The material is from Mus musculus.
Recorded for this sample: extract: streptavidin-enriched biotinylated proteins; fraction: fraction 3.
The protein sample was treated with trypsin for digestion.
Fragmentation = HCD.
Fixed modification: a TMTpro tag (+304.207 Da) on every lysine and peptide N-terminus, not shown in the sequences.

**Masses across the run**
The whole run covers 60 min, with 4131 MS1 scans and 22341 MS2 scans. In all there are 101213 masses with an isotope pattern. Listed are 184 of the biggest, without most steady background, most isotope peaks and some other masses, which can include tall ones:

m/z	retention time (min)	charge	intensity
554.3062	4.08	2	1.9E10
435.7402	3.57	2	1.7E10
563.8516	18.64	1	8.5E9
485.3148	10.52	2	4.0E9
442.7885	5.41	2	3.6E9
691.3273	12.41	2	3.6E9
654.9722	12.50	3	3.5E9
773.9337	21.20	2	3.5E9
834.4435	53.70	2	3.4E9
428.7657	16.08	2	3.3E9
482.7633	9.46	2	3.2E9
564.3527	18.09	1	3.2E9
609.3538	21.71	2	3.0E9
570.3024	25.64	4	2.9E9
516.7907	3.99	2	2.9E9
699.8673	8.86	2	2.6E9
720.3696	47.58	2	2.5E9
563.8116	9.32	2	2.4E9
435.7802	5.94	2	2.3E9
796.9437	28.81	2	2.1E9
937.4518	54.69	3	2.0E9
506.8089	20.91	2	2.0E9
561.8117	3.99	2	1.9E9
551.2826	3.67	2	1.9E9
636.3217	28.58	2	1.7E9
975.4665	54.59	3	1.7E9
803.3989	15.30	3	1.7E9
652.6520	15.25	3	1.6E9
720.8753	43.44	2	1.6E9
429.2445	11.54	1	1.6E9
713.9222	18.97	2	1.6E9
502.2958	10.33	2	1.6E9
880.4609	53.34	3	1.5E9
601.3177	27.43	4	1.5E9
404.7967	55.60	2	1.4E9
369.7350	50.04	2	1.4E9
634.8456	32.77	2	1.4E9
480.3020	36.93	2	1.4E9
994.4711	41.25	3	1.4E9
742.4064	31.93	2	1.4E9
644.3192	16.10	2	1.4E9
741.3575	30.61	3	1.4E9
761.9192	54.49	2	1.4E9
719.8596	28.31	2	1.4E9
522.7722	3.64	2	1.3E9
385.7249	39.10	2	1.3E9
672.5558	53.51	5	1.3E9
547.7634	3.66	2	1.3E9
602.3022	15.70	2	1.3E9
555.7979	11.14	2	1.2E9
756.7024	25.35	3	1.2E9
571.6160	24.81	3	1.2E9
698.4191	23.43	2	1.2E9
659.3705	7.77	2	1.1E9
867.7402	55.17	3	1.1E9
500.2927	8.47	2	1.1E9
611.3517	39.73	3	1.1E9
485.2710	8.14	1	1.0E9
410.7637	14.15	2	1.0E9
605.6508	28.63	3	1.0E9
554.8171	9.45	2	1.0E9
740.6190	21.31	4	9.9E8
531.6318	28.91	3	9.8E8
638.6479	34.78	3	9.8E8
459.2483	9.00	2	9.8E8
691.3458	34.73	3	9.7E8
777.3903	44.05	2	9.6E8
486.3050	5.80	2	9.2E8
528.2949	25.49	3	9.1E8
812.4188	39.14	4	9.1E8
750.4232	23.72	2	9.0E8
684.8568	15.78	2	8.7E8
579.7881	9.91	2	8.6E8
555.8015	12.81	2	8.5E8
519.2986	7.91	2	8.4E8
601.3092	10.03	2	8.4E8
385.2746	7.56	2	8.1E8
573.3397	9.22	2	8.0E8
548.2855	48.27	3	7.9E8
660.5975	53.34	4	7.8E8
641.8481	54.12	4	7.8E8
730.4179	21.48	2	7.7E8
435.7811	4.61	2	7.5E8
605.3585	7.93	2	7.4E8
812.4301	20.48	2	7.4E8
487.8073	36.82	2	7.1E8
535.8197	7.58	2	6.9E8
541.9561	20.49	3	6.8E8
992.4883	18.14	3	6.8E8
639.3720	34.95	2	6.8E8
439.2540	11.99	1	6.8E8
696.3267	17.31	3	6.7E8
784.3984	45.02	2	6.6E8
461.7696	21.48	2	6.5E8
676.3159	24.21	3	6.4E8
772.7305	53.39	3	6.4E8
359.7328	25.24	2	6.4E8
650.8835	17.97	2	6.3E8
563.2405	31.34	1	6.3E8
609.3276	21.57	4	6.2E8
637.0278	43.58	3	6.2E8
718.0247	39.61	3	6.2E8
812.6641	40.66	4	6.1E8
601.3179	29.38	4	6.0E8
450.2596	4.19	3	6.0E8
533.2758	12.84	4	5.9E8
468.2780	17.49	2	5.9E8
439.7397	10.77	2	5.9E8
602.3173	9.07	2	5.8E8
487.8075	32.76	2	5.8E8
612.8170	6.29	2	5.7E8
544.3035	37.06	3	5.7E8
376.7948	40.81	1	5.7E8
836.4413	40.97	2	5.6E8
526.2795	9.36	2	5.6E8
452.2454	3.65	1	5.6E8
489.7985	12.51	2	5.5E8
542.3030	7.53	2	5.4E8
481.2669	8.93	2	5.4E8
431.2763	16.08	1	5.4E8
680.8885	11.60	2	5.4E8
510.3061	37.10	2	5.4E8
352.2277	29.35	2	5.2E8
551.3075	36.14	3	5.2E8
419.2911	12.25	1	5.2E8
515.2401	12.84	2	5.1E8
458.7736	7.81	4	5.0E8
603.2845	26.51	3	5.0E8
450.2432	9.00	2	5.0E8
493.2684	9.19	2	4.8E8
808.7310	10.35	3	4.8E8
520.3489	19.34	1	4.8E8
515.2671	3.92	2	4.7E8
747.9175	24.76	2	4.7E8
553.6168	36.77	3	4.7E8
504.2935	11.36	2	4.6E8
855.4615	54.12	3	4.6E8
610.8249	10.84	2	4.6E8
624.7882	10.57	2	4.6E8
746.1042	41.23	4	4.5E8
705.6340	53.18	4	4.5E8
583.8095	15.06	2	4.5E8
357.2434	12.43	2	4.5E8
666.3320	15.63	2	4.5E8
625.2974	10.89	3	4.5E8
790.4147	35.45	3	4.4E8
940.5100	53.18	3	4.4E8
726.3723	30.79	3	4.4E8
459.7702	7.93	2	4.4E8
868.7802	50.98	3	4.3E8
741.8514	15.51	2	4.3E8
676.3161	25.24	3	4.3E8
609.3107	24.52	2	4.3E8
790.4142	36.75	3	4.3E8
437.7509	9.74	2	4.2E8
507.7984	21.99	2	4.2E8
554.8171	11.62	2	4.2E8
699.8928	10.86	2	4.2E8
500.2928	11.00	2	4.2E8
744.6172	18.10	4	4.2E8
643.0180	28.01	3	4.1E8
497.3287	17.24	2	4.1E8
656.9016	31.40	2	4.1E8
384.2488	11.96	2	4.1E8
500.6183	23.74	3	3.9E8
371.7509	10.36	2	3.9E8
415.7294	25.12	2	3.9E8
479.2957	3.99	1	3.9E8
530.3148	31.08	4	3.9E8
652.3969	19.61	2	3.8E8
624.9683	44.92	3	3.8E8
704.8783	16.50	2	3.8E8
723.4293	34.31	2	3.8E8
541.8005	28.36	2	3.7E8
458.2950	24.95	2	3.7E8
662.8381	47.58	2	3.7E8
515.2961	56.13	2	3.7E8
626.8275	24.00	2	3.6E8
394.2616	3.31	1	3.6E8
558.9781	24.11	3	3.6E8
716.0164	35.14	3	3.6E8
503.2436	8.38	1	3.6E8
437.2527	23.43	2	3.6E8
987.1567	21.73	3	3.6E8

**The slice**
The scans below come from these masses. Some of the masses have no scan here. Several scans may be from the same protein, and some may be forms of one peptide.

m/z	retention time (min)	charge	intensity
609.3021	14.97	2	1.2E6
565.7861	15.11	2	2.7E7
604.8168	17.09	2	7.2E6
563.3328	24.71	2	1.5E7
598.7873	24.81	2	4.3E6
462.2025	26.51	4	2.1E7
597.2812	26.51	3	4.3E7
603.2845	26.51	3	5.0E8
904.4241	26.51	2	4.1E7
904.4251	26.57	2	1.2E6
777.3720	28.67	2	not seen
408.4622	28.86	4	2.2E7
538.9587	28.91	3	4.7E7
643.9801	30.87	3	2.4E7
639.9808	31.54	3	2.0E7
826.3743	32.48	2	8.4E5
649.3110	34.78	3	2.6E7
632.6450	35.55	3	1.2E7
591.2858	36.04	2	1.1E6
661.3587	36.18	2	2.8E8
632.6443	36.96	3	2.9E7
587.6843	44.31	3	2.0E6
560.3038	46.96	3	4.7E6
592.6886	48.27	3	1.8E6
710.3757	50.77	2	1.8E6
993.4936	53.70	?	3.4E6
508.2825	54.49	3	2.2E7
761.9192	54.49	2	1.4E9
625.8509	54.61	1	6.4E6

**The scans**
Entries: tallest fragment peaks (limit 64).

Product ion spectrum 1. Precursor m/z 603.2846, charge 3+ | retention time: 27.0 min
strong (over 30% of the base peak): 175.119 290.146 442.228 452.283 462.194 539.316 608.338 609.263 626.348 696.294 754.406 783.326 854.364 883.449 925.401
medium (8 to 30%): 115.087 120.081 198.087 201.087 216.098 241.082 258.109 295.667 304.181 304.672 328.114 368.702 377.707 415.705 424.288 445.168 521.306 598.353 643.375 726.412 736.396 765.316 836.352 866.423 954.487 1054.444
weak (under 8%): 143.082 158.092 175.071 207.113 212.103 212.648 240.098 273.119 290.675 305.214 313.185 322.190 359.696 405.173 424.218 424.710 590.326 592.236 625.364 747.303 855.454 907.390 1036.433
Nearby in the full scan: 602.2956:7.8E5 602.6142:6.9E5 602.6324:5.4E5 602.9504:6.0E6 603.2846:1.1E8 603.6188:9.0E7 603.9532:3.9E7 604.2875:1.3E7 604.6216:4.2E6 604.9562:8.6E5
First choice: FSSQEAASSFGDDR, high
Annotation:
* 115.087 = int AA-CO
* 120.081 = imm. F
* 143.082 = int AA
* 158.092 = y_1-NH3
* 175.071 = int SS
* 175.119 = y_1
* 198.087 = int SQ-H2O
* 201.087 = int EA
* 216.098 = int SQ
* 240.098 = int QE-H2O
* 258.109 = int QE
* 273.119 = y_2-NH3
* 290.146 = y_2
* 305.214 = tag ion
* 405.173 = y_3
* 424.288 = a_1
* 445.168 = y_4-NH3
* 452.283 = b_1
* 462.194 = y_4
* 521.306 = b_2-H2O
* 539.316 = b_2
* 592.236 = y_5-NH3
* 598.353 = a_3
* 608.338 = b_3-H2O
* 609.263 = y_5
* 626.348 = b_3
* 696.294 = y_6
* 726.412 = a_4
* 736.396 = b_4-H2O
* 754.406 = b_4
* 765.316 = y_7-H2O
* 783.326 = y_7
* 836.352 = y_8-H2O
* 854.364 = y_8
* 855.454 = a_5
* 866.423 = b_5-NH3
* 883.449 = b_5
* 907.390 = y_9-H2O
* 925.401 = y_9
* 954.487 = b_6
* 1036.433 = y_10-H2O
* 1054.444 = y_10

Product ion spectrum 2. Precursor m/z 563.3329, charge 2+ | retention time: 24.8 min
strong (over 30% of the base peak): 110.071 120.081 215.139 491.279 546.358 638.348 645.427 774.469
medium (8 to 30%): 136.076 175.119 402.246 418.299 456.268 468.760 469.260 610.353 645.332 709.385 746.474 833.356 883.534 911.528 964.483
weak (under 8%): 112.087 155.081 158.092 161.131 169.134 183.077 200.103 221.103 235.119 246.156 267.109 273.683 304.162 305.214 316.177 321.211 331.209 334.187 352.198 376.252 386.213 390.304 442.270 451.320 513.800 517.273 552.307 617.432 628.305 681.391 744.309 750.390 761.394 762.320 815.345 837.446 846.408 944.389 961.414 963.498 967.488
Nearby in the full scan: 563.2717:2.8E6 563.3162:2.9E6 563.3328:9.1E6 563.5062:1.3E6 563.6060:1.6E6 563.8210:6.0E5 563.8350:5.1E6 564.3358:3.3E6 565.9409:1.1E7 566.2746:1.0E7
First choice: LQVEHPV, fairly high
Annotation:
* 110.071 = imm. H
* 215.139 = y_2
* 235.119 = int HP
* 267.109 = int EH
* 305.214 = tag ion
* 334.187 = y_3-H2O
* 352.198 = y_3
* 390.304 = a_1
* 418.299 = b_1
* 456.268 = b_5(2+)
* 546.358 = b_2
* 617.432 = a_3
* 645.427 = b_3
* 746.474 = a_4
* 774.469 = b_4
* 883.534 = a_5
* 911.528 = b_5

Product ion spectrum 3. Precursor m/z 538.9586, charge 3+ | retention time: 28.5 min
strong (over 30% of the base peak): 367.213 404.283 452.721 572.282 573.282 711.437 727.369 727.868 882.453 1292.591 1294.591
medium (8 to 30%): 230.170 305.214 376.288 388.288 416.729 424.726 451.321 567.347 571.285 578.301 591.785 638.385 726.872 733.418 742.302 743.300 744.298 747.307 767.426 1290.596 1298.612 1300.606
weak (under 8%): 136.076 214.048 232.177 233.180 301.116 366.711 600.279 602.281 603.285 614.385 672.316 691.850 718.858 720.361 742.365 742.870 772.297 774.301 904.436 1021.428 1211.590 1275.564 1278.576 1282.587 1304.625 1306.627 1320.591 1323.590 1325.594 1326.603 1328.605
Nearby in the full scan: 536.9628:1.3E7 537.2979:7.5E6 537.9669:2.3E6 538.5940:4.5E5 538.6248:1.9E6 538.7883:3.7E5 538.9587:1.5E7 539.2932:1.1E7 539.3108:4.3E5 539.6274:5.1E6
First choice: VYAEDPYK with a sodium ion in place of a proton (+21.982 Da) (unlocalised), fairly high
Annotation:
* 136.076 = imm. Y
* 305.214 = tag ion
* 376.288 = a_1
* 404.283 = b_1
* 424.726 = y_4(2+)
* 451.321 = y_1
* 567.347 = b_2
* 614.385 = y_2
* 638.385 = b_3
* 711.437 = y_3
* 767.426 = b_4
* 904.436 = b_5
* 1211.590 = y_7

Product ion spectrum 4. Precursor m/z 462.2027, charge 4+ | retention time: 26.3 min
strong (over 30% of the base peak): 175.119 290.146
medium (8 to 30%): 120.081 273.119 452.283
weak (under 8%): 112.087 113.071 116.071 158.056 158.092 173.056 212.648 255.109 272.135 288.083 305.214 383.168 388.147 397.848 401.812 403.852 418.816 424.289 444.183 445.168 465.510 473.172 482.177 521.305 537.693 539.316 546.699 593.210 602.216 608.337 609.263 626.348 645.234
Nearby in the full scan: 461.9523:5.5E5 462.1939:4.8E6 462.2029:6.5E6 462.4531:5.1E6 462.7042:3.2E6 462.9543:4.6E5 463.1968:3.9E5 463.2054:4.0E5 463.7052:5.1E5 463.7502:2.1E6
Compared with scan 1, the neutral mass is about 37.95 Da heavier. Shared peaks include that scan's b_1, b_2, b_3, y_1, y_2 and y_5.
First choice: FSSQEAASSFGDDR and a calcium ion in place of two protons (+37.947 Da), position not fixed by the fragments, fairly high
Annotation:
* 112.087 = imm. R-NH3
* 120.081 = imm. F
* 158.092 = y_1-NH3
* 173.056 = int GD
* 175.119 = y_1
* 272.135 = y_2-H2O
* 273.119 = y_2-NH3
* 288.083 = int GDD
* 290.146 = y_2
* 305.214 = tag ion
* 388.147 = y_3-NH3
* 424.289 = a_1
* 444.183 = y_4-H2O
* 445.168 = y_4-NH3
* 452.283 = b_1
* 521.305 = b_2-H2O
* 537.693 = y_10-H2O(2+)
* 539.316 = b_2
* 546.699 = y_10(2+)
* 602.216 = y_11-NH3(2+)
* 608.337 = b_3-H2O
* 609.263 = y_5
* 626.348 = b_3
* 645.234 = y_12-H2O(2+)

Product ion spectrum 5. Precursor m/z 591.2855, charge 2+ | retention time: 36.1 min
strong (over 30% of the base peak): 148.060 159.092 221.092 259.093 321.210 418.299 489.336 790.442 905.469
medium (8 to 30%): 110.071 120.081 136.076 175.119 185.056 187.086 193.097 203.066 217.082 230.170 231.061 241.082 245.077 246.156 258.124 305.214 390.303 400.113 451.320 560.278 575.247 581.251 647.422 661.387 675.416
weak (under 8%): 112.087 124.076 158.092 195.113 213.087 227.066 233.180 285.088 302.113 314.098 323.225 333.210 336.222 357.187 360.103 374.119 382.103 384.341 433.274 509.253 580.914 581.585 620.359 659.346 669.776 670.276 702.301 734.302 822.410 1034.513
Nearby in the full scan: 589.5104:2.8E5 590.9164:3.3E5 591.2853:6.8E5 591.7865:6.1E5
First choice: IAWDDEE, high
Annotation:
* 148.060 = y_1
* 159.092 = imm. W
* 203.066 = int DD-CO
* 217.082 = int DE-CO
* 227.066 = int DE-H2O
* 231.061 = int DD
* 245.077 = int DE
* 258.124 = int AW
* 259.093 = y_2-H2O
* 302.113 = int WD
* 305.214 = tag ion
* 360.103 = int DDE
* 374.119 = y_3-H2O
* 390.303 = a_1
* 418.299 = b_1
* 489.336 = b_2
* 647.422 = a_3
* 675.416 = b_3
* 790.442 = b_4
* 905.469 = b_5
* 1034.513 = b_6

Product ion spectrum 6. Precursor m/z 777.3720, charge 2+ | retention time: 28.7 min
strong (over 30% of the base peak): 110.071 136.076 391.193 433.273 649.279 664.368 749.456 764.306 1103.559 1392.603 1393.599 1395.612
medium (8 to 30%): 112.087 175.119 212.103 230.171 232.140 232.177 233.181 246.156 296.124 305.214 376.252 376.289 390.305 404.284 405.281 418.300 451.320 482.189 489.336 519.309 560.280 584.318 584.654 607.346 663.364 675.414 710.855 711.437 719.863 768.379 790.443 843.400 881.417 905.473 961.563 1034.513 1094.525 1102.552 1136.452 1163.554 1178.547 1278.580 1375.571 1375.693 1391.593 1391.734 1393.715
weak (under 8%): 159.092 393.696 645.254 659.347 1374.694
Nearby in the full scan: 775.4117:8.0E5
Compared with scan 5, the neutral mass is about 372.17 Da heavier. The peaks in common include scan 5's b_1, b_2, b_3, b_4, b_5 and b_6.
First choice: IAWDDEETRD, high
Annotation:
* 112.087 = imm. R-NH3
* 159.092 = imm. W
* 305.214 = tag ion
* 390.305 = a_1
* 391.193 = y_3
* 418.300 = b_1
* 489.336 = b_2
* 649.279 = y_5
* 675.414 = b_3
* 710.855 = b_9(2+)
* 764.306 = y_6
* 790.443 = b_4
* 905.473 = b_5
* 1034.513 = b_6
* 1136.452 = y_9
* 1163.554 = b_7

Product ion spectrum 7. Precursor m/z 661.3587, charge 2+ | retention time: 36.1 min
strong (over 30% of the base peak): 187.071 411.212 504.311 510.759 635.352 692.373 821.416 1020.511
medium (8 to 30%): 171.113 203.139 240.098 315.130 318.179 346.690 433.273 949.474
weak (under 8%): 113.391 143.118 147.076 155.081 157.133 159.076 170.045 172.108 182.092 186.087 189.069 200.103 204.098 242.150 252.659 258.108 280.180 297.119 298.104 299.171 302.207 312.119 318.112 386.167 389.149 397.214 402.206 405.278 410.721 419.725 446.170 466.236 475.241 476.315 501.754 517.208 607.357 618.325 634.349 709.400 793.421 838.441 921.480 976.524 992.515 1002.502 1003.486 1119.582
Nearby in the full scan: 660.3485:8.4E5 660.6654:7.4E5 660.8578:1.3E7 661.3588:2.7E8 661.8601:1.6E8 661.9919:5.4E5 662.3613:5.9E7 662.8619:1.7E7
First choice: QAMGEQAVAL, high
Annotation:
* 143.118 = int AV-CO
* 159.076 = int GE-CO
* 171.113 = int AV
* 172.108 = int QA-CO
* 187.071 = int GE
* 189.069 = int MG
* 200.103 = int QA
* 203.139 = y_2
* 240.098 = int EQ-H2O
* 242.150 = int AVA
* 258.108 = int EQ
* 297.119 = int GEQ-H2O
* 299.171 = int QAV
* 302.207 = y_3
* 315.130 = int GEQ
* 318.112 = int MGE
* 386.167 = int GEQA
* 389.149 = int AMGE
* 405.278 = a_1
* 433.273 = b_1
* 446.170 = int MGEQ
* 476.315 = a_2
* 504.311 = b_2
* 607.357 = a_3
* 618.325 = b_3-NH3
* 635.352 = b_3
* 692.373 = b_4
* 793.421 = a_5
* 821.416 = b_5
* 921.480 = a_6
* 949.474 = b_6
* 992.515 = a_7
* 1002.502 = b_7-H2O
* 1003.486 = b_7-NH3
* 1020.511 = b_7
* 1119.582 = b_8

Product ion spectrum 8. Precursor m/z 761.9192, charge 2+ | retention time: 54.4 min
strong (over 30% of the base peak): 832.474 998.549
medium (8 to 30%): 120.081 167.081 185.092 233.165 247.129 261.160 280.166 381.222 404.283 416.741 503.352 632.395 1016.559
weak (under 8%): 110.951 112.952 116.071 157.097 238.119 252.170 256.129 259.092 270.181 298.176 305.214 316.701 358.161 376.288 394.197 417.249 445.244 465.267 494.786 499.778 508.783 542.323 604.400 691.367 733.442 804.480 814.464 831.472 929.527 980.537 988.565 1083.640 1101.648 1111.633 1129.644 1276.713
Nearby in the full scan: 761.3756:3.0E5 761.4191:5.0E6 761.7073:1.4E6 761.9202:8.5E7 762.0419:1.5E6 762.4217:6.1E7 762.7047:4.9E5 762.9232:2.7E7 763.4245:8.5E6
First choice: VVEEAPSIFLD, high
Annotation:
* 120.081 = imm. F
* 157.097 = int PS-CO
* 167.081 = int PS-H2O
* 185.092 = int PS
* 233.165 = int IF-CO
* 238.119 = int APS-H2O
* 247.129 = y_2
* 256.129 = int APS
* 259.092 = int EE
* 261.160 = int IF
* 280.166 = int PSI-H2O
* 298.176 = int PSI
* 305.214 = tag ion
* 358.161 = int VEE
* 376.288 = a_1
* 394.197 = y_3
* 404.283 = b_1
* 445.244 = int PSIF
* 503.352 = b_2
* 604.400 = a_3
* 632.395 = b_3
* 691.367 = y_6
* 804.480 = a_5
* 814.464 = b_5-H2O
* 832.474 = b_5
* 929.527 = b_6
* 988.565 = a_7
* 998.549 = b_7-H2O
* 1016.559 = b_7
* 1101.648 = a_8
* 1111.633 = b_8-H2O
* 1129.644 = b_8
* 1276.713 = b_9

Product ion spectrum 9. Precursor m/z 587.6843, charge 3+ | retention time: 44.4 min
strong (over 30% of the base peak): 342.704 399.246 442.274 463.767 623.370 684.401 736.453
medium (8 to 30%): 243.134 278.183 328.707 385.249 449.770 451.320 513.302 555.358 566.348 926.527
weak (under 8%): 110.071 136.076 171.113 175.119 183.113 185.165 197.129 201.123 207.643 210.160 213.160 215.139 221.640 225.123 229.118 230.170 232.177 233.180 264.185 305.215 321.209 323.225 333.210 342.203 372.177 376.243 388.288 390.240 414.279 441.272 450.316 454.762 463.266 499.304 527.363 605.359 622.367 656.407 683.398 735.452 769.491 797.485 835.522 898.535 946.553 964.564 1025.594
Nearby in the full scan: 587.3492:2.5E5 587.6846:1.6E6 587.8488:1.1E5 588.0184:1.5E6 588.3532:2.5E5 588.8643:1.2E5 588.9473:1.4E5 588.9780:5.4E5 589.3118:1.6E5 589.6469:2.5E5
First choice: HIEIQ(deam)VLGDK, high
Annotation:
* 110.071 = imm. H
* 171.113 = int LG
* 185.165 = int VL-CO
* 201.123 = int Q(deam)V-CO
* 213.160 = int VL
* 215.139 = int IE-CO
* 221.640 = b_1(2+)
* 225.123 = int IE-H2O
* 229.118 = int Q(deam)V
* 243.134 = int IE
* 278.183 = b_2(2+)
* 305.215 = tag ion
* 342.203 = int IQ(deam)V
* 342.704 = b_3(2+)
* 372.177 = int EIQ(deam)
* 390.240 = b_4-H2O(2+)
* 399.246 = b_4(2+)
* 414.279 = a_1
* 442.274 = b_1
* 451.320 = y_1
* 454.762 = b_5-H2O(2+)
* 463.767 = b_5(2+)
* 513.302 = b_6(2+)
* 527.363 = a_2
* 555.358 = b_2
* 566.348 = y_2
* 605.359 = y_3-H2O
* 623.370 = y_3
* 656.407 = a_3
* 684.401 = b_3
* 736.453 = y_4
* 769.491 = a_4
* 797.485 = b_4
* 835.522 = y_5
* 898.535 = a_5
* 926.527 = b_5
* 946.553 = y_6-H2O
* 964.564 = y_6
* 1025.594 = b_6

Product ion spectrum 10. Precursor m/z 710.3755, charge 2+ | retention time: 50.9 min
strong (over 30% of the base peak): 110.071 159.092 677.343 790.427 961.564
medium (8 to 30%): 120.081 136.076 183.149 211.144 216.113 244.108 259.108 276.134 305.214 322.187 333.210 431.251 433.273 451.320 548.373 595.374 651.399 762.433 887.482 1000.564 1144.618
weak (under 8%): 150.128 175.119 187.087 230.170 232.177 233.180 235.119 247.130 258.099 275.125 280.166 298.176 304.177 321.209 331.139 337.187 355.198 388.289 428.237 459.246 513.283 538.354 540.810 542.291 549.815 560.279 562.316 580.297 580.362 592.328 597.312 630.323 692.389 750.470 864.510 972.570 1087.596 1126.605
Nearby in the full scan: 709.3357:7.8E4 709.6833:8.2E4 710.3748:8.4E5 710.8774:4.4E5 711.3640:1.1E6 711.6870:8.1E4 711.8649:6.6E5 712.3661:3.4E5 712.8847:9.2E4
First choice: QEDIPISGWA, high
Annotation:
* 159.092 = imm. W
* 183.149 = int IP-CO
* 211.144 = int IP
* 216.113 = int GW-CO
* 244.108 = int GW
* 276.134 = y_2
* 280.166 = int PIS-H2O
* 298.176 = int PIS
* 305.214 = tag ion
* 331.139 = int SGW
* 355.198 = int PISG
* 433.273 = b_1
* 562.316 = b_2
* 630.323 = y_6
* 677.343 = b_3
* 762.433 = a_4
* 790.427 = b_4
* 887.482 = b_5
* 972.570 = a_6
* 1000.564 = b_6
* 1087.596 = b_7
* 1126.605 = b_8-H2O
* 1144.618 = b_8

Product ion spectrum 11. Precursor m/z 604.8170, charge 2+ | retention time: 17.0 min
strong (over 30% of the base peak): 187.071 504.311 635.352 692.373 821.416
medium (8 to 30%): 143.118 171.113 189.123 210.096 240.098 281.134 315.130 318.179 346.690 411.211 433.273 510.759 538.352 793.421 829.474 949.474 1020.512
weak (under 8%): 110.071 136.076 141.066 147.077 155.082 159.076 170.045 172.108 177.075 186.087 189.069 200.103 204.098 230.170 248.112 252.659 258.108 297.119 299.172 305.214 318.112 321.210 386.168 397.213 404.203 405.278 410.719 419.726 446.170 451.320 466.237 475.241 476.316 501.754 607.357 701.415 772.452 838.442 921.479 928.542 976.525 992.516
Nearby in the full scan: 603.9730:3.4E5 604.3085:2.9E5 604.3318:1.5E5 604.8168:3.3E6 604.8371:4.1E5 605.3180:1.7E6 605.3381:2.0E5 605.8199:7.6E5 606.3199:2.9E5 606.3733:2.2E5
Against scan 7, this peptide measures about 113.08 Da lighter. Recurring here: that scan's b_1, b_2, b_3, b_4, b_5, b_6 and b_7. Shifted by that mass: scan 7's y_3 to 189.123 (y_2 here).
First choice: QAMGEQAVA, high
Annotation:
* 159.076 = int GE-CO
* 171.113 = y_2-H2O
* 172.108 = int QA-CO
* 187.071 = int GE
* 189.069 = int MG
* 189.123 = y_2
* 200.103 = int QA
* 240.098 = int EQ-H2O
* 258.108 = int EQ
* 297.119 = int GEQ-H2O
* 299.172 = int QAV
* 305.214 = tag ion
* 315.130 = int GEQ
* 318.112 = int MGE
* 386.168 = int GEQA
* 405.278 = a_1
* 433.273 = b_1
* 446.170 = int MGEQ
* 476.316 = a_2
* 504.311 = b_2
* 607.357 = a_3
* 635.352 = b_3
* 692.373 = b_4
* 793.421 = a_5
* 821.416 = b_5
* 921.479 = a_6
* 949.474 = b_6
* 992.516 = a_7
* 1020.512 = b_7

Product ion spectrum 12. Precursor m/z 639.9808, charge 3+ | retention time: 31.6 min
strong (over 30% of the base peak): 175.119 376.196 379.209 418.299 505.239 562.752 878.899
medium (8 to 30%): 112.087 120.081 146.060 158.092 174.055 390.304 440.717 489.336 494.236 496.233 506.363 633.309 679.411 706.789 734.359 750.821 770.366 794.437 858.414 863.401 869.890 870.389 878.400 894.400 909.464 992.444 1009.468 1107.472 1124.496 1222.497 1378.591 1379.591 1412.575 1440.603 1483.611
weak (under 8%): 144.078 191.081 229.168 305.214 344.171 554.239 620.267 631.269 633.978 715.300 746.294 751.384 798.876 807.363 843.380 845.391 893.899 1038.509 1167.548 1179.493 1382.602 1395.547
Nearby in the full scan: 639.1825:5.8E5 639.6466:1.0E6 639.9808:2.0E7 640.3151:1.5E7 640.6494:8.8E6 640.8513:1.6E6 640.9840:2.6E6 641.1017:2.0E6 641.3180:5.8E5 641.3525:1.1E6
First choice: IAW(kyn)DDEETRDGFR, fairly high
Annotation:
* 112.087 = imm. R-NH3
* 120.081 = imm. F
* 158.092 = y_1-NH3
* 175.119 = y_1
* 305.214 = tag ion
* 376.196 = y_6(2+)
* 379.209 = y_3
* 390.304 = a_1
* 418.299 = b_1
* 440.717 = y_7(2+)
* 489.336 = b_2
* 494.236 = y_4
* 496.233 = y_8-H2O(2+)
* 505.239 = y_8(2+)
* 554.239 = y_9-NH3(2+)
* 562.752 = y_9(2+)
* 620.267 = y_10(2+)
* 633.309 = y_5-NH3
* 633.978 = precursor-H2O(3+)
* 679.411 = b_3
* 706.789 = y_11-NH3(2+)
* 715.300 = y_11(2+)
* 734.359 = y_6-NH3
* 750.821 = y_12(2+)
* 751.384 = y_6
* 770.366 = b_10(2+)
* 794.437 = b_4
* 798.876 = b_11(2+)
* 863.401 = y_7-NH3
* 909.464 = b_5
* 992.444 = y_8-NH3
* 1009.468 = y_8
* 1038.509 = b_6
* 1107.472 = y_9-NH3
* 1124.496 = y_9
* 1167.548 = b_7
* 1222.497 = y_10-NH3
* 1412.575 = y_11-NH3
* 1483.611 = y_12-NH3

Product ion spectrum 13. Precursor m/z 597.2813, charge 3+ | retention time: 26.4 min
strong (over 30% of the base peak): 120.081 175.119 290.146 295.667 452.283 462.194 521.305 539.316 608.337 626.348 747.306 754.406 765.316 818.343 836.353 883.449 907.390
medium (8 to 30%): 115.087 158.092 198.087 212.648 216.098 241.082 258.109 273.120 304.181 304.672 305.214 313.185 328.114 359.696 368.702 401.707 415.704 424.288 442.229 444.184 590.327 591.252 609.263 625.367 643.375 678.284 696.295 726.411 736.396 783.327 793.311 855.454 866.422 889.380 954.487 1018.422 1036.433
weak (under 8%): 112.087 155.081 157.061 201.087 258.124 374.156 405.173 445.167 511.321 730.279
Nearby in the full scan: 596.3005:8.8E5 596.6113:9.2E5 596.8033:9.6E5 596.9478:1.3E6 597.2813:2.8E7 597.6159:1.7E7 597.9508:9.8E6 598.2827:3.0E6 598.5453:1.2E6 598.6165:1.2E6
First choice: unassigned

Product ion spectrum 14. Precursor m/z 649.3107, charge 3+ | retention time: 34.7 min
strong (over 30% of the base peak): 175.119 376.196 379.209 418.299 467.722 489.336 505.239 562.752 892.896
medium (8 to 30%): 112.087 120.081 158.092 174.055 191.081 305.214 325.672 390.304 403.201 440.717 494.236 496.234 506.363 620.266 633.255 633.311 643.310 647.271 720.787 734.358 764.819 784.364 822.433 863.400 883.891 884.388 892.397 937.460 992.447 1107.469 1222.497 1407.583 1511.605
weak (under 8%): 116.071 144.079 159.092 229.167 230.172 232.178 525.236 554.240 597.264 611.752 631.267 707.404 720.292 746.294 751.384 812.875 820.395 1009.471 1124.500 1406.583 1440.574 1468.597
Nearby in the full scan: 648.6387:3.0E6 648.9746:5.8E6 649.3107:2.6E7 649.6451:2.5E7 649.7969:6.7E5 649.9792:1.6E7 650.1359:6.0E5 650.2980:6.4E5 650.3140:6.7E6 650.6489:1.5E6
Relative to scan 12, the neutral mass is about 27.99 Da heavier. The peaks in common include scan 12's y_6, y_6(2+), y_7(2+), y_8, y_8(2+), y_9, y_9(2+) and y_10(2+). Moved by the same mass, divided by the ion's charge: that scan's b_3 to 707.404, b_4 to 822.433, b_5 to 937.460, b_10(2+) to 784.364, b_11(2+) to 812.875.
First choice: IAW(diox)DDEETRDGFR, fairly high
Annotation:
* 112.087 = imm. R-NH3
* 120.081 = imm. F
* 158.092 = y_1-NH3
* 159.092 = imm. W
* 175.119 = y_1
* 305.214 = tag ion
* 325.672 = y_5(2+)
* 376.196 = y_6(2+)
* 379.209 = y_3
* 390.304 = a_1
* 418.299 = b_1
* 440.717 = y_7(2+)
* 489.336 = b_2
* 494.236 = y_4
* 496.234 = y_8-H2O(2+)
* 505.239 = y_8(2+)
* 554.240 = y_9-NH3(2+)
* 562.752 = y_9(2+)
* 611.752 = y_10-NH3(2+)
* 620.266 = y_10(2+)
* 633.311 = y_5-NH3
* 643.310 = precursor-H2O(3+)
* 707.404 = b_3
* 720.292 = y_11-H2O(2+)
* 720.787 = y_11-NH3(2+)
* 734.358 = y_6-NH3
* 751.384 = y_6
* 764.819 = y_12(2+)
* 784.364 = b_10(2+)
* 812.875 = b_11(2+)
* 822.433 = b_4
* 863.400 = y_7-NH3
* 937.460 = b_5
* 992.447 = y_8-NH3
* 1009.471 = y_8
* 1107.469 = y_9-NH3
* 1124.500 = y_9
* 1222.497 = y_10-NH3
* 1440.574 = y_11-NH3
* 1511.605 = y_12-NH3

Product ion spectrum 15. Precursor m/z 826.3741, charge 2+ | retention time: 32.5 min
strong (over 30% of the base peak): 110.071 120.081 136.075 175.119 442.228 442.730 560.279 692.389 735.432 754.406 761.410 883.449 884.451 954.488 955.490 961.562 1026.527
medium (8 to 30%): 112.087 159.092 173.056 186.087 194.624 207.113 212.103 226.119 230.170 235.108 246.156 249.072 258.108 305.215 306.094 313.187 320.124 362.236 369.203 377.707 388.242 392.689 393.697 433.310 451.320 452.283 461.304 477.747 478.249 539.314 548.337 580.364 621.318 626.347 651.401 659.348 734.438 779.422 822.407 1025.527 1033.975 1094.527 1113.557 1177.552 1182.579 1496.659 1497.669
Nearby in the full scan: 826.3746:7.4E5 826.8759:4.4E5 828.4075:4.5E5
Against scan 1, the neutral mass is about 156.10 Da lighter. The peaks in common include scan 1's b_1, b_2, b_3, b_4, b_5 and b_6. Shifted by that mass: that scan's y_3 to 249.072 (y_2 here), y_4 to 306.094 (y_3 here).
First choice: FSSQEAASSFGDD, high
Annotation:
* 120.081 = imm. F
* 249.072 = y_2
* 305.215 = tag ion
* 306.094 = y_3
* 320.124 = int FGD
* 452.283 = b_1
* 539.314 = b_2
* 626.347 = b_3
* 754.406 = b_4
* 883.449 = b_5
* 884.451 = b_5 M+1
* 954.488 = b_6
* 955.490 = b_6 M+1
* 1025.527 = b_7

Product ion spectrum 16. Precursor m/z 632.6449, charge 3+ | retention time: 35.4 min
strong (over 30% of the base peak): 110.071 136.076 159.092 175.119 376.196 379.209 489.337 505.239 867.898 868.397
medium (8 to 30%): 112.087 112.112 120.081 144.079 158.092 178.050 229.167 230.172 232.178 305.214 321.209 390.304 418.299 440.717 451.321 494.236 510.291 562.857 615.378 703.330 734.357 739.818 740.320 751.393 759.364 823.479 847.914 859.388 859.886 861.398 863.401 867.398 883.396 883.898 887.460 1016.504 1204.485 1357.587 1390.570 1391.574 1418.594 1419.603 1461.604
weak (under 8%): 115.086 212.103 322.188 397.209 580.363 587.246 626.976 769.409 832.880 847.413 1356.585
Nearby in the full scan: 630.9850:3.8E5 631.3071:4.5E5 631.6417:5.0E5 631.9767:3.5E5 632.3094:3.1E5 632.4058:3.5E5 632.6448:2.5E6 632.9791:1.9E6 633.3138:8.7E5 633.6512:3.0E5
First choice: IAWD(-h2o)DEETRDGFR, low; IAWDD(-h2o)EETRDGFR, low
Annotation, assuming the first:
* 112.087 = imm. R-NH3
* 120.081 = imm. F
* 158.092 = y_1-NH3
* 159.092 = imm. W
* 175.119 = y_1
* 305.214 = tag ion
* 322.188 = y_2
* 376.196 = y_6(2+)
* 379.209 = y_3
* 390.304 = a_1
* 418.299 = b_1
* 440.717 = y_7(2+)
* 489.337 = b_2
* 494.236 = y_4
* 505.239 = y_8(2+)
* 734.357 = y_6-NH3
* 739.818 = y_12(2+)
* 740.320 = y_12(2+) M+1
* 759.364 = b_10(2+)
* 863.401 = y_7-NH3
* 887.460 = b_5
* 1016.504 = b_6
* 1204.485 = y_10-NH3
* 1390.570 = y_11-NH3
* 1391.574 = y_11-NH3 M+1
* 1461.604 = y_12-NH3

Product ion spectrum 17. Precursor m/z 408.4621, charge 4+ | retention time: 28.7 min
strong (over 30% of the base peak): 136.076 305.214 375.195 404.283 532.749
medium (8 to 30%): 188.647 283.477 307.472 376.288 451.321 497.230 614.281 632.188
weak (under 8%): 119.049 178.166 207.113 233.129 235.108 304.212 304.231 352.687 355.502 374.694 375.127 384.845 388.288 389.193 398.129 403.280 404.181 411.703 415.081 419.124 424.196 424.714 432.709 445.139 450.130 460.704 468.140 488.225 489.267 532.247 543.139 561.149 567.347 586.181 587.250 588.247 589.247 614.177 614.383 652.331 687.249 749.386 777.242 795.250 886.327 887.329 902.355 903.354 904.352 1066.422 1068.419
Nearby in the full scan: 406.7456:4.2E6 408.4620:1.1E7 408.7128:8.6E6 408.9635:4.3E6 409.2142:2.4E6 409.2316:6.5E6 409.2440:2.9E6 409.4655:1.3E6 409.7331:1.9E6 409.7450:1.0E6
First choice: unassigned

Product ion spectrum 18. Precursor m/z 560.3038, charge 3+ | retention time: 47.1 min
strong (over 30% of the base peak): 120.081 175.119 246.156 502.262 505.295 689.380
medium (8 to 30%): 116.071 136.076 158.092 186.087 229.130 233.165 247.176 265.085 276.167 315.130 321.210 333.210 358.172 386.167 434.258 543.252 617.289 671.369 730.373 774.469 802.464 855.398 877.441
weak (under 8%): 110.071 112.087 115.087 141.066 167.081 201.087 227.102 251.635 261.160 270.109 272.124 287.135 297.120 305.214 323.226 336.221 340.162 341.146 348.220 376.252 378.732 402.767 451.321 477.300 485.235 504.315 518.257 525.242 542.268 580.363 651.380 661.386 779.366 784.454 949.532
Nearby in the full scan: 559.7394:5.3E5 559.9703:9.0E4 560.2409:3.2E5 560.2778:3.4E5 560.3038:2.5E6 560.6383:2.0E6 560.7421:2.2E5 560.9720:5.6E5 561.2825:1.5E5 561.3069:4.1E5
First choice: EAPSIFLDPETR, high
Annotation:
* 112.087 = imm. R-NH3
* 120.081 = imm. F
* 158.092 = y_1-NH3
* 175.119 = y_1
* 227.102 = int PE
* 233.165 = int IF-CO
* 251.635 = y_4(2+)
* 261.160 = int IF
* 276.167 = y_2
* 305.214 = tag ion
* 434.258 = b_1
* 477.300 = a_2
* 485.235 = y_4-NH3
* 502.262 = y_4
* 505.295 = b_2
* 617.289 = y_5
* 661.386 = a_4
* 671.369 = b_4-H2O
* 689.380 = b_4
* 730.373 = y_6
* 774.469 = a_5
* 784.454 = b_5-H2O
* 802.464 = b_5
* 877.441 = y_7
* 949.532 = b_6

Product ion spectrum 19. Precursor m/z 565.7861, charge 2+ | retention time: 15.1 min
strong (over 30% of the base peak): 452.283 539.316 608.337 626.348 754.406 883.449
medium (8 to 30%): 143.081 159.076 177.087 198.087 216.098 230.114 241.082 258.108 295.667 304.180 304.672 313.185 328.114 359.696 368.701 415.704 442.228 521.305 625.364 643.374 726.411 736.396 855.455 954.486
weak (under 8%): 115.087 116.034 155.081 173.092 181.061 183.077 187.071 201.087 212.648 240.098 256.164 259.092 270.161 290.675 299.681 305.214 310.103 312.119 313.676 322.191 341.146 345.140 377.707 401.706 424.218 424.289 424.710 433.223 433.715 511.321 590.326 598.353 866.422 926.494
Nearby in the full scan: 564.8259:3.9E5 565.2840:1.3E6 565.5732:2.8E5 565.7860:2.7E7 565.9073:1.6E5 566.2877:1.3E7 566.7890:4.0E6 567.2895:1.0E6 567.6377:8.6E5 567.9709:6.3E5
Compared with scan 15, the neutral mass is about 521.18 Da lighter. Shared peaks include scan 15's b_1, b_2, b_3, b_4, b_5 and b_6.
First choice: FSSQEAAS, high
Annotation:
* 115.087 = int AA-CO
* 143.081 = int AA
* 159.076 = y_2-H2O
* 173.092 = int EA-CO
* 177.087 = y_2
* 183.077 = int EA-H2O
* 198.087 = int SQ-H2O
* 201.087 = int EA
* 216.098 = int SQ
* 230.114 = y_3-H2O
* 240.098 = int QE-H2O
* 258.108 = int QE
* 305.214 = tag ion
* 345.140 = int SQE
* 424.289 = a_1
* 452.283 = b_1
* 511.321 = a_2
* 521.305 = b_2-H2O
* 539.316 = b_2
* 598.353 = a_3
* 608.337 = b_3-H2O
* 626.348 = b_3
* 726.411 = a_4
* 736.396 = b_4-H2O
* 754.406 = b_4
* 855.455 = a_5
* 866.422 = b_5-NH3
* 883.449 = b_5
* 926.494 = a_6
* 954.486 = b_6

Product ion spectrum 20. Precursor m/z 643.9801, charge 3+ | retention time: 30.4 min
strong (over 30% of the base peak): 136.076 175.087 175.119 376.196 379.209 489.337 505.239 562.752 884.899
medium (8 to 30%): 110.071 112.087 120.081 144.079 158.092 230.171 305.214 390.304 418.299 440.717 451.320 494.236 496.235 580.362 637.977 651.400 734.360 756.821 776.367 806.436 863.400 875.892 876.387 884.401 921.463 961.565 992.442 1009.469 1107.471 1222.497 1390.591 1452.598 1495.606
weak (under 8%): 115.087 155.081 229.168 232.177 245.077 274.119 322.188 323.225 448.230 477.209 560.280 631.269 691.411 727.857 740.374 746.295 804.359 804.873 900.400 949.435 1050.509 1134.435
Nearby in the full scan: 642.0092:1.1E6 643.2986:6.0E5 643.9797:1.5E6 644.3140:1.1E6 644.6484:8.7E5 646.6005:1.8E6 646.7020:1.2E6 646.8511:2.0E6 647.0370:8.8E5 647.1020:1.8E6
Relative to scan 12, this peptide measures about 12.00 Da heavier. Recurring here: scan 12's y_1, y_3, y_4, y_6(2+), y_7(2+), y_8, y_8(2+) and y_9(2+). Moved by the same mass, divided by the ion's charge: that scan's b_3 to 691.411, b_4 to 806.436, b_5 to 921.463, b_6 to 1050.509, b_10(2+) to 776.367.
First choice: IAW(ox)DDEETRDGFR, fairly high
Annotation:
* 112.087 = imm. R-NH3
* 120.081 = imm. F
* 158.092 = y_1-NH3
* 175.119 = y_1
* 245.077 = int DE
* 274.119 = int AW(ox)
* 305.214 = tag ion
* 322.188 = y_2
* 376.196 = y_6(2+)
* 379.209 = y_3
* 390.304 = a_1
* 418.299 = b_1
* 440.717 = y_7(2+)
* 477.209 = y_4-NH3
* 489.337 = b_2
* 494.236 = y_4
* 496.235 = y_8-H2O(2+)
* 505.239 = y_8(2+)
* 562.752 = y_9(2+)
* 637.977 = precursor-H2O(3+)
* 691.411 = b_3
* 734.360 = y_6-NH3
* 756.821 = y_12(2+)
* 776.367 = b_10(2+)
* 804.873 = b_11(2+)
* 806.436 = b_4
* 863.400 = y_7-NH3
* 921.463 = b_5
* 992.442 = y_8-NH3
* 1009.469 = y_8
* 1050.509 = b_6
* 1107.471 = y_9-NH3
* 1222.497 = y_10-NH3
* 1495.606 = y_12-NH3

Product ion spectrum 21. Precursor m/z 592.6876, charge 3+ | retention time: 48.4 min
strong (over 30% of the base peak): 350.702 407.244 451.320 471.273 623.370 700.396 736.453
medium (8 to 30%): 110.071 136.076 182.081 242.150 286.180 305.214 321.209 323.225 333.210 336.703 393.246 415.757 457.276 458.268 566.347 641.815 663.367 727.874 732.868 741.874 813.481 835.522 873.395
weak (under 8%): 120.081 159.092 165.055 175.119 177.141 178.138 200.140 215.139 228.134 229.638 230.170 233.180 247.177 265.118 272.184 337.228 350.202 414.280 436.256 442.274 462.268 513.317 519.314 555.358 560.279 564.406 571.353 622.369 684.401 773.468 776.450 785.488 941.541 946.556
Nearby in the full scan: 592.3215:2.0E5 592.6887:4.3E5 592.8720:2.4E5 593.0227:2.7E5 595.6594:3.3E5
Against scan 9, the neutral mass is about 15.01 Da heavier. The peaks in common include that scan's y_1, y_2, y_3, y_4 and y_5. Moved by the same mass, divided by the ion's charge: that scan's b_5 to 941.541, b_5(2+) to 471.273.
First choice: H(ox)IEIQVLGDK, fairly high
Annotation:
* 110.071 = imm. H
* 200.140 = int QV-CO
* 228.134 = int QV
* 229.638 = b_1(2+)
* 242.150 = int IQ
* 286.180 = b_2(2+)
* 305.214 = tag ion
* 350.702 = b_3(2+)
* 407.244 = b_4(2+)
* 451.320 = y_1
* 458.268 = b_1
* 462.268 = b_5-H2O(2+)
* 471.273 = b_5(2+)
* 566.347 = y_2
* 571.353 = b_2
* 623.370 = y_3
* 700.396 = b_3
* 736.453 = y_4
* 785.488 = a_4
* 813.481 = b_4
* 835.522 = y_5
* 941.541 = b_5
* 946.556 = y_6-NH3

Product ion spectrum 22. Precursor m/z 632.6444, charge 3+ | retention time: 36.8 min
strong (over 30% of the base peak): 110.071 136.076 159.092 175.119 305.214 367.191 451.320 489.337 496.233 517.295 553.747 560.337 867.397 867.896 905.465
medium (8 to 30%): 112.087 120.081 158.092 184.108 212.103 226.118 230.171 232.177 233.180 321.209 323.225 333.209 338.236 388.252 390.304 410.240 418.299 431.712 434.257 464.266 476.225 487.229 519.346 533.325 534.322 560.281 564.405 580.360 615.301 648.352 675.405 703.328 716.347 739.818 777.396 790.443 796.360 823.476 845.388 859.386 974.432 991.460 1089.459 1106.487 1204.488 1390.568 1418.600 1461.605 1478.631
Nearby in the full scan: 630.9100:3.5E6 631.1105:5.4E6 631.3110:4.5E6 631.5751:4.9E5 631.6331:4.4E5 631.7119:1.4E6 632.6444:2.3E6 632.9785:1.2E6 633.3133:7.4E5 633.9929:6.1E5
Compared with scan 12, the neutral mass is about 22.01 Da lighter. Shared peaks include that scan's b_1, b_2 and y_1. Shifted by that mass, divided by the ion's charge: scan 12's y_12(2+) to 739.818.
First choice: IAWDDEETRD(-h2o)GFR, fairly high
Annotation:
* 112.087 = imm. R-NH3
* 120.081 = imm. F
* 158.092 = y_1-NH3
* 159.092 = imm. W
* 175.119 = y_1
* 305.214 = tag ion
* 367.191 = y_6(2+)
* 390.304 = a_1
* 418.299 = b_1
* 431.712 = y_7(2+)
* 476.225 = y_4
* 487.229 = y_8-H2O(2+)
* 489.337 = b_2
* 496.233 = y_8(2+)
* 553.747 = y_9(2+)
* 615.301 = y_5-NH3
* 716.347 = y_6-NH3
* 739.818 = y_12(2+)
* 790.443 = b_4
* 845.388 = y_7-NH3
* 905.465 = b_5
* 974.432 = y_8-NH3
* 991.460 = y_8
* 1089.459 = y_9-NH3
* 1106.487 = y_9
* 1204.488 = y_10-NH3
* 1390.568 = y_11-NH3
* 1461.605 = y_12-NH3
* 1478.631 = y_12

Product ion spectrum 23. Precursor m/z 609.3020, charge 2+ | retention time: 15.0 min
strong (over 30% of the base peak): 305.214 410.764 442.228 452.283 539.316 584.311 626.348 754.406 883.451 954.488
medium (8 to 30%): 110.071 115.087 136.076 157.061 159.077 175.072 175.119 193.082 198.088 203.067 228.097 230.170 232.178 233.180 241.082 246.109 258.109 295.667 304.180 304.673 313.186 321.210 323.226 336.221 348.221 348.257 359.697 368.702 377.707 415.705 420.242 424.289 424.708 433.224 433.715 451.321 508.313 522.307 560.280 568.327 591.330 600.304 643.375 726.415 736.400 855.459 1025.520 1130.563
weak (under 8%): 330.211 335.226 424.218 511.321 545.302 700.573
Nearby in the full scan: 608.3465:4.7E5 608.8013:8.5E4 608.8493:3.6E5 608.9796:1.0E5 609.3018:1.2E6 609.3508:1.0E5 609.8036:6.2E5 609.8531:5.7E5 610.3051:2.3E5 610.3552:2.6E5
Relative to scan 19, the neutral mass is about 87.03 Da heavier. The peaks in common include that scan's b_1, b_2, b_3, b_4, b_5 and b_6.
First choice: FSSQEAASS, high
Annotation:
* 175.072 = y_2-H2O
* 193.082 = y_2
* 246.109 = y_3-H2O
* 305.214 = tag ion
* 424.289 = a_1
* 452.283 = b_1
* 511.321 = a_2
* 539.316 = b_2
* 626.348 = b_3
* 726.415 = a_4
* 736.400 = b_4-H2O
* 754.406 = b_4
* 855.459 = a_5
* 883.451 = b_5
* 954.488 = b_6
* 1025.520 = b_7

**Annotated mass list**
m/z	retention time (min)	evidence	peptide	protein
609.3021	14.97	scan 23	FSSQEAASS	Pcca
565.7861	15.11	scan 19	FSSQEAAS	Pcca
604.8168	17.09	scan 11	QAMGEQAVA	Pcca
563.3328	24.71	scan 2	LQVEHPV	Pcca (or a close relative)
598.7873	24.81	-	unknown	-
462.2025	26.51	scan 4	FSSQEAASSFGDDR with a calcium ion in place of two protons (+37.947 Da) (unlocalised)	Pcca
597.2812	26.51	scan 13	unknown	-
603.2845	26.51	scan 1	FSSQEAASSFGDDR	Pcca
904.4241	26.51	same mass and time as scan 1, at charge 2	FSSQEAASSFGDDR	Pcca
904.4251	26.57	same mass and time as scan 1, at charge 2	FSSQEAASSFGDDR	Pcca
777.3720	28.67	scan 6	IAWDDEETRD	Pcca
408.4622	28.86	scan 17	unknown	-
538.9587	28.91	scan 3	VYAEDPYK + a sodium ion in place of a proton (+21.982 Da) (site open)	Pcca
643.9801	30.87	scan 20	IAW(ox)DDEETRDGFR	Pcca
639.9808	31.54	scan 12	IAW(kyn)DDEETRDGFR	Pcca
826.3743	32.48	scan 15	FSSQEAASSFGDD	Pcca
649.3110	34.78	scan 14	IAW(diox)DDEETRDGFR	Pcca
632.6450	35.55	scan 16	IAWD(-h2o)DEETRDGFR (site uncertain)	Pcca
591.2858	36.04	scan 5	IAWDDEE	Pcca
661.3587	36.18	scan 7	QAMGEQAVAL	Pcca
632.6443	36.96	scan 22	IAWDDEETRD(-h2o)GFR	Pcca
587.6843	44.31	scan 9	HIEIQ(deam)VLGDK	Pcca
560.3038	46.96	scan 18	EAPSIFLDPETR	Pcca
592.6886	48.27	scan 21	H(ox)IEIQVLGDK	Pcca
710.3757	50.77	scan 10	QEDIPISGWA	Pcca
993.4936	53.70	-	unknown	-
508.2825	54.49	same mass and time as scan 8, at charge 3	VVEEAPSIFLD	Pcca
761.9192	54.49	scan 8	VVEEAPSIFLD	Pcca
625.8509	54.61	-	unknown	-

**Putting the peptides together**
- Scans 1, 2, 3, 4, 5, 6, 7, 8, 9, 10, 11, 12, 14, 15, 16, 18, 19, 20, 21, 22 and 23: 15 peptides of Propionyl-CoA carboxylase alpha chain, mitochondrial (Pcca, Q91ZA3). These scans cover residues 227-253, 265-274, 295-319, 350-356, 382-391 and 396-403 of its 724 residues. 1 of the peptides could also come from a close relative.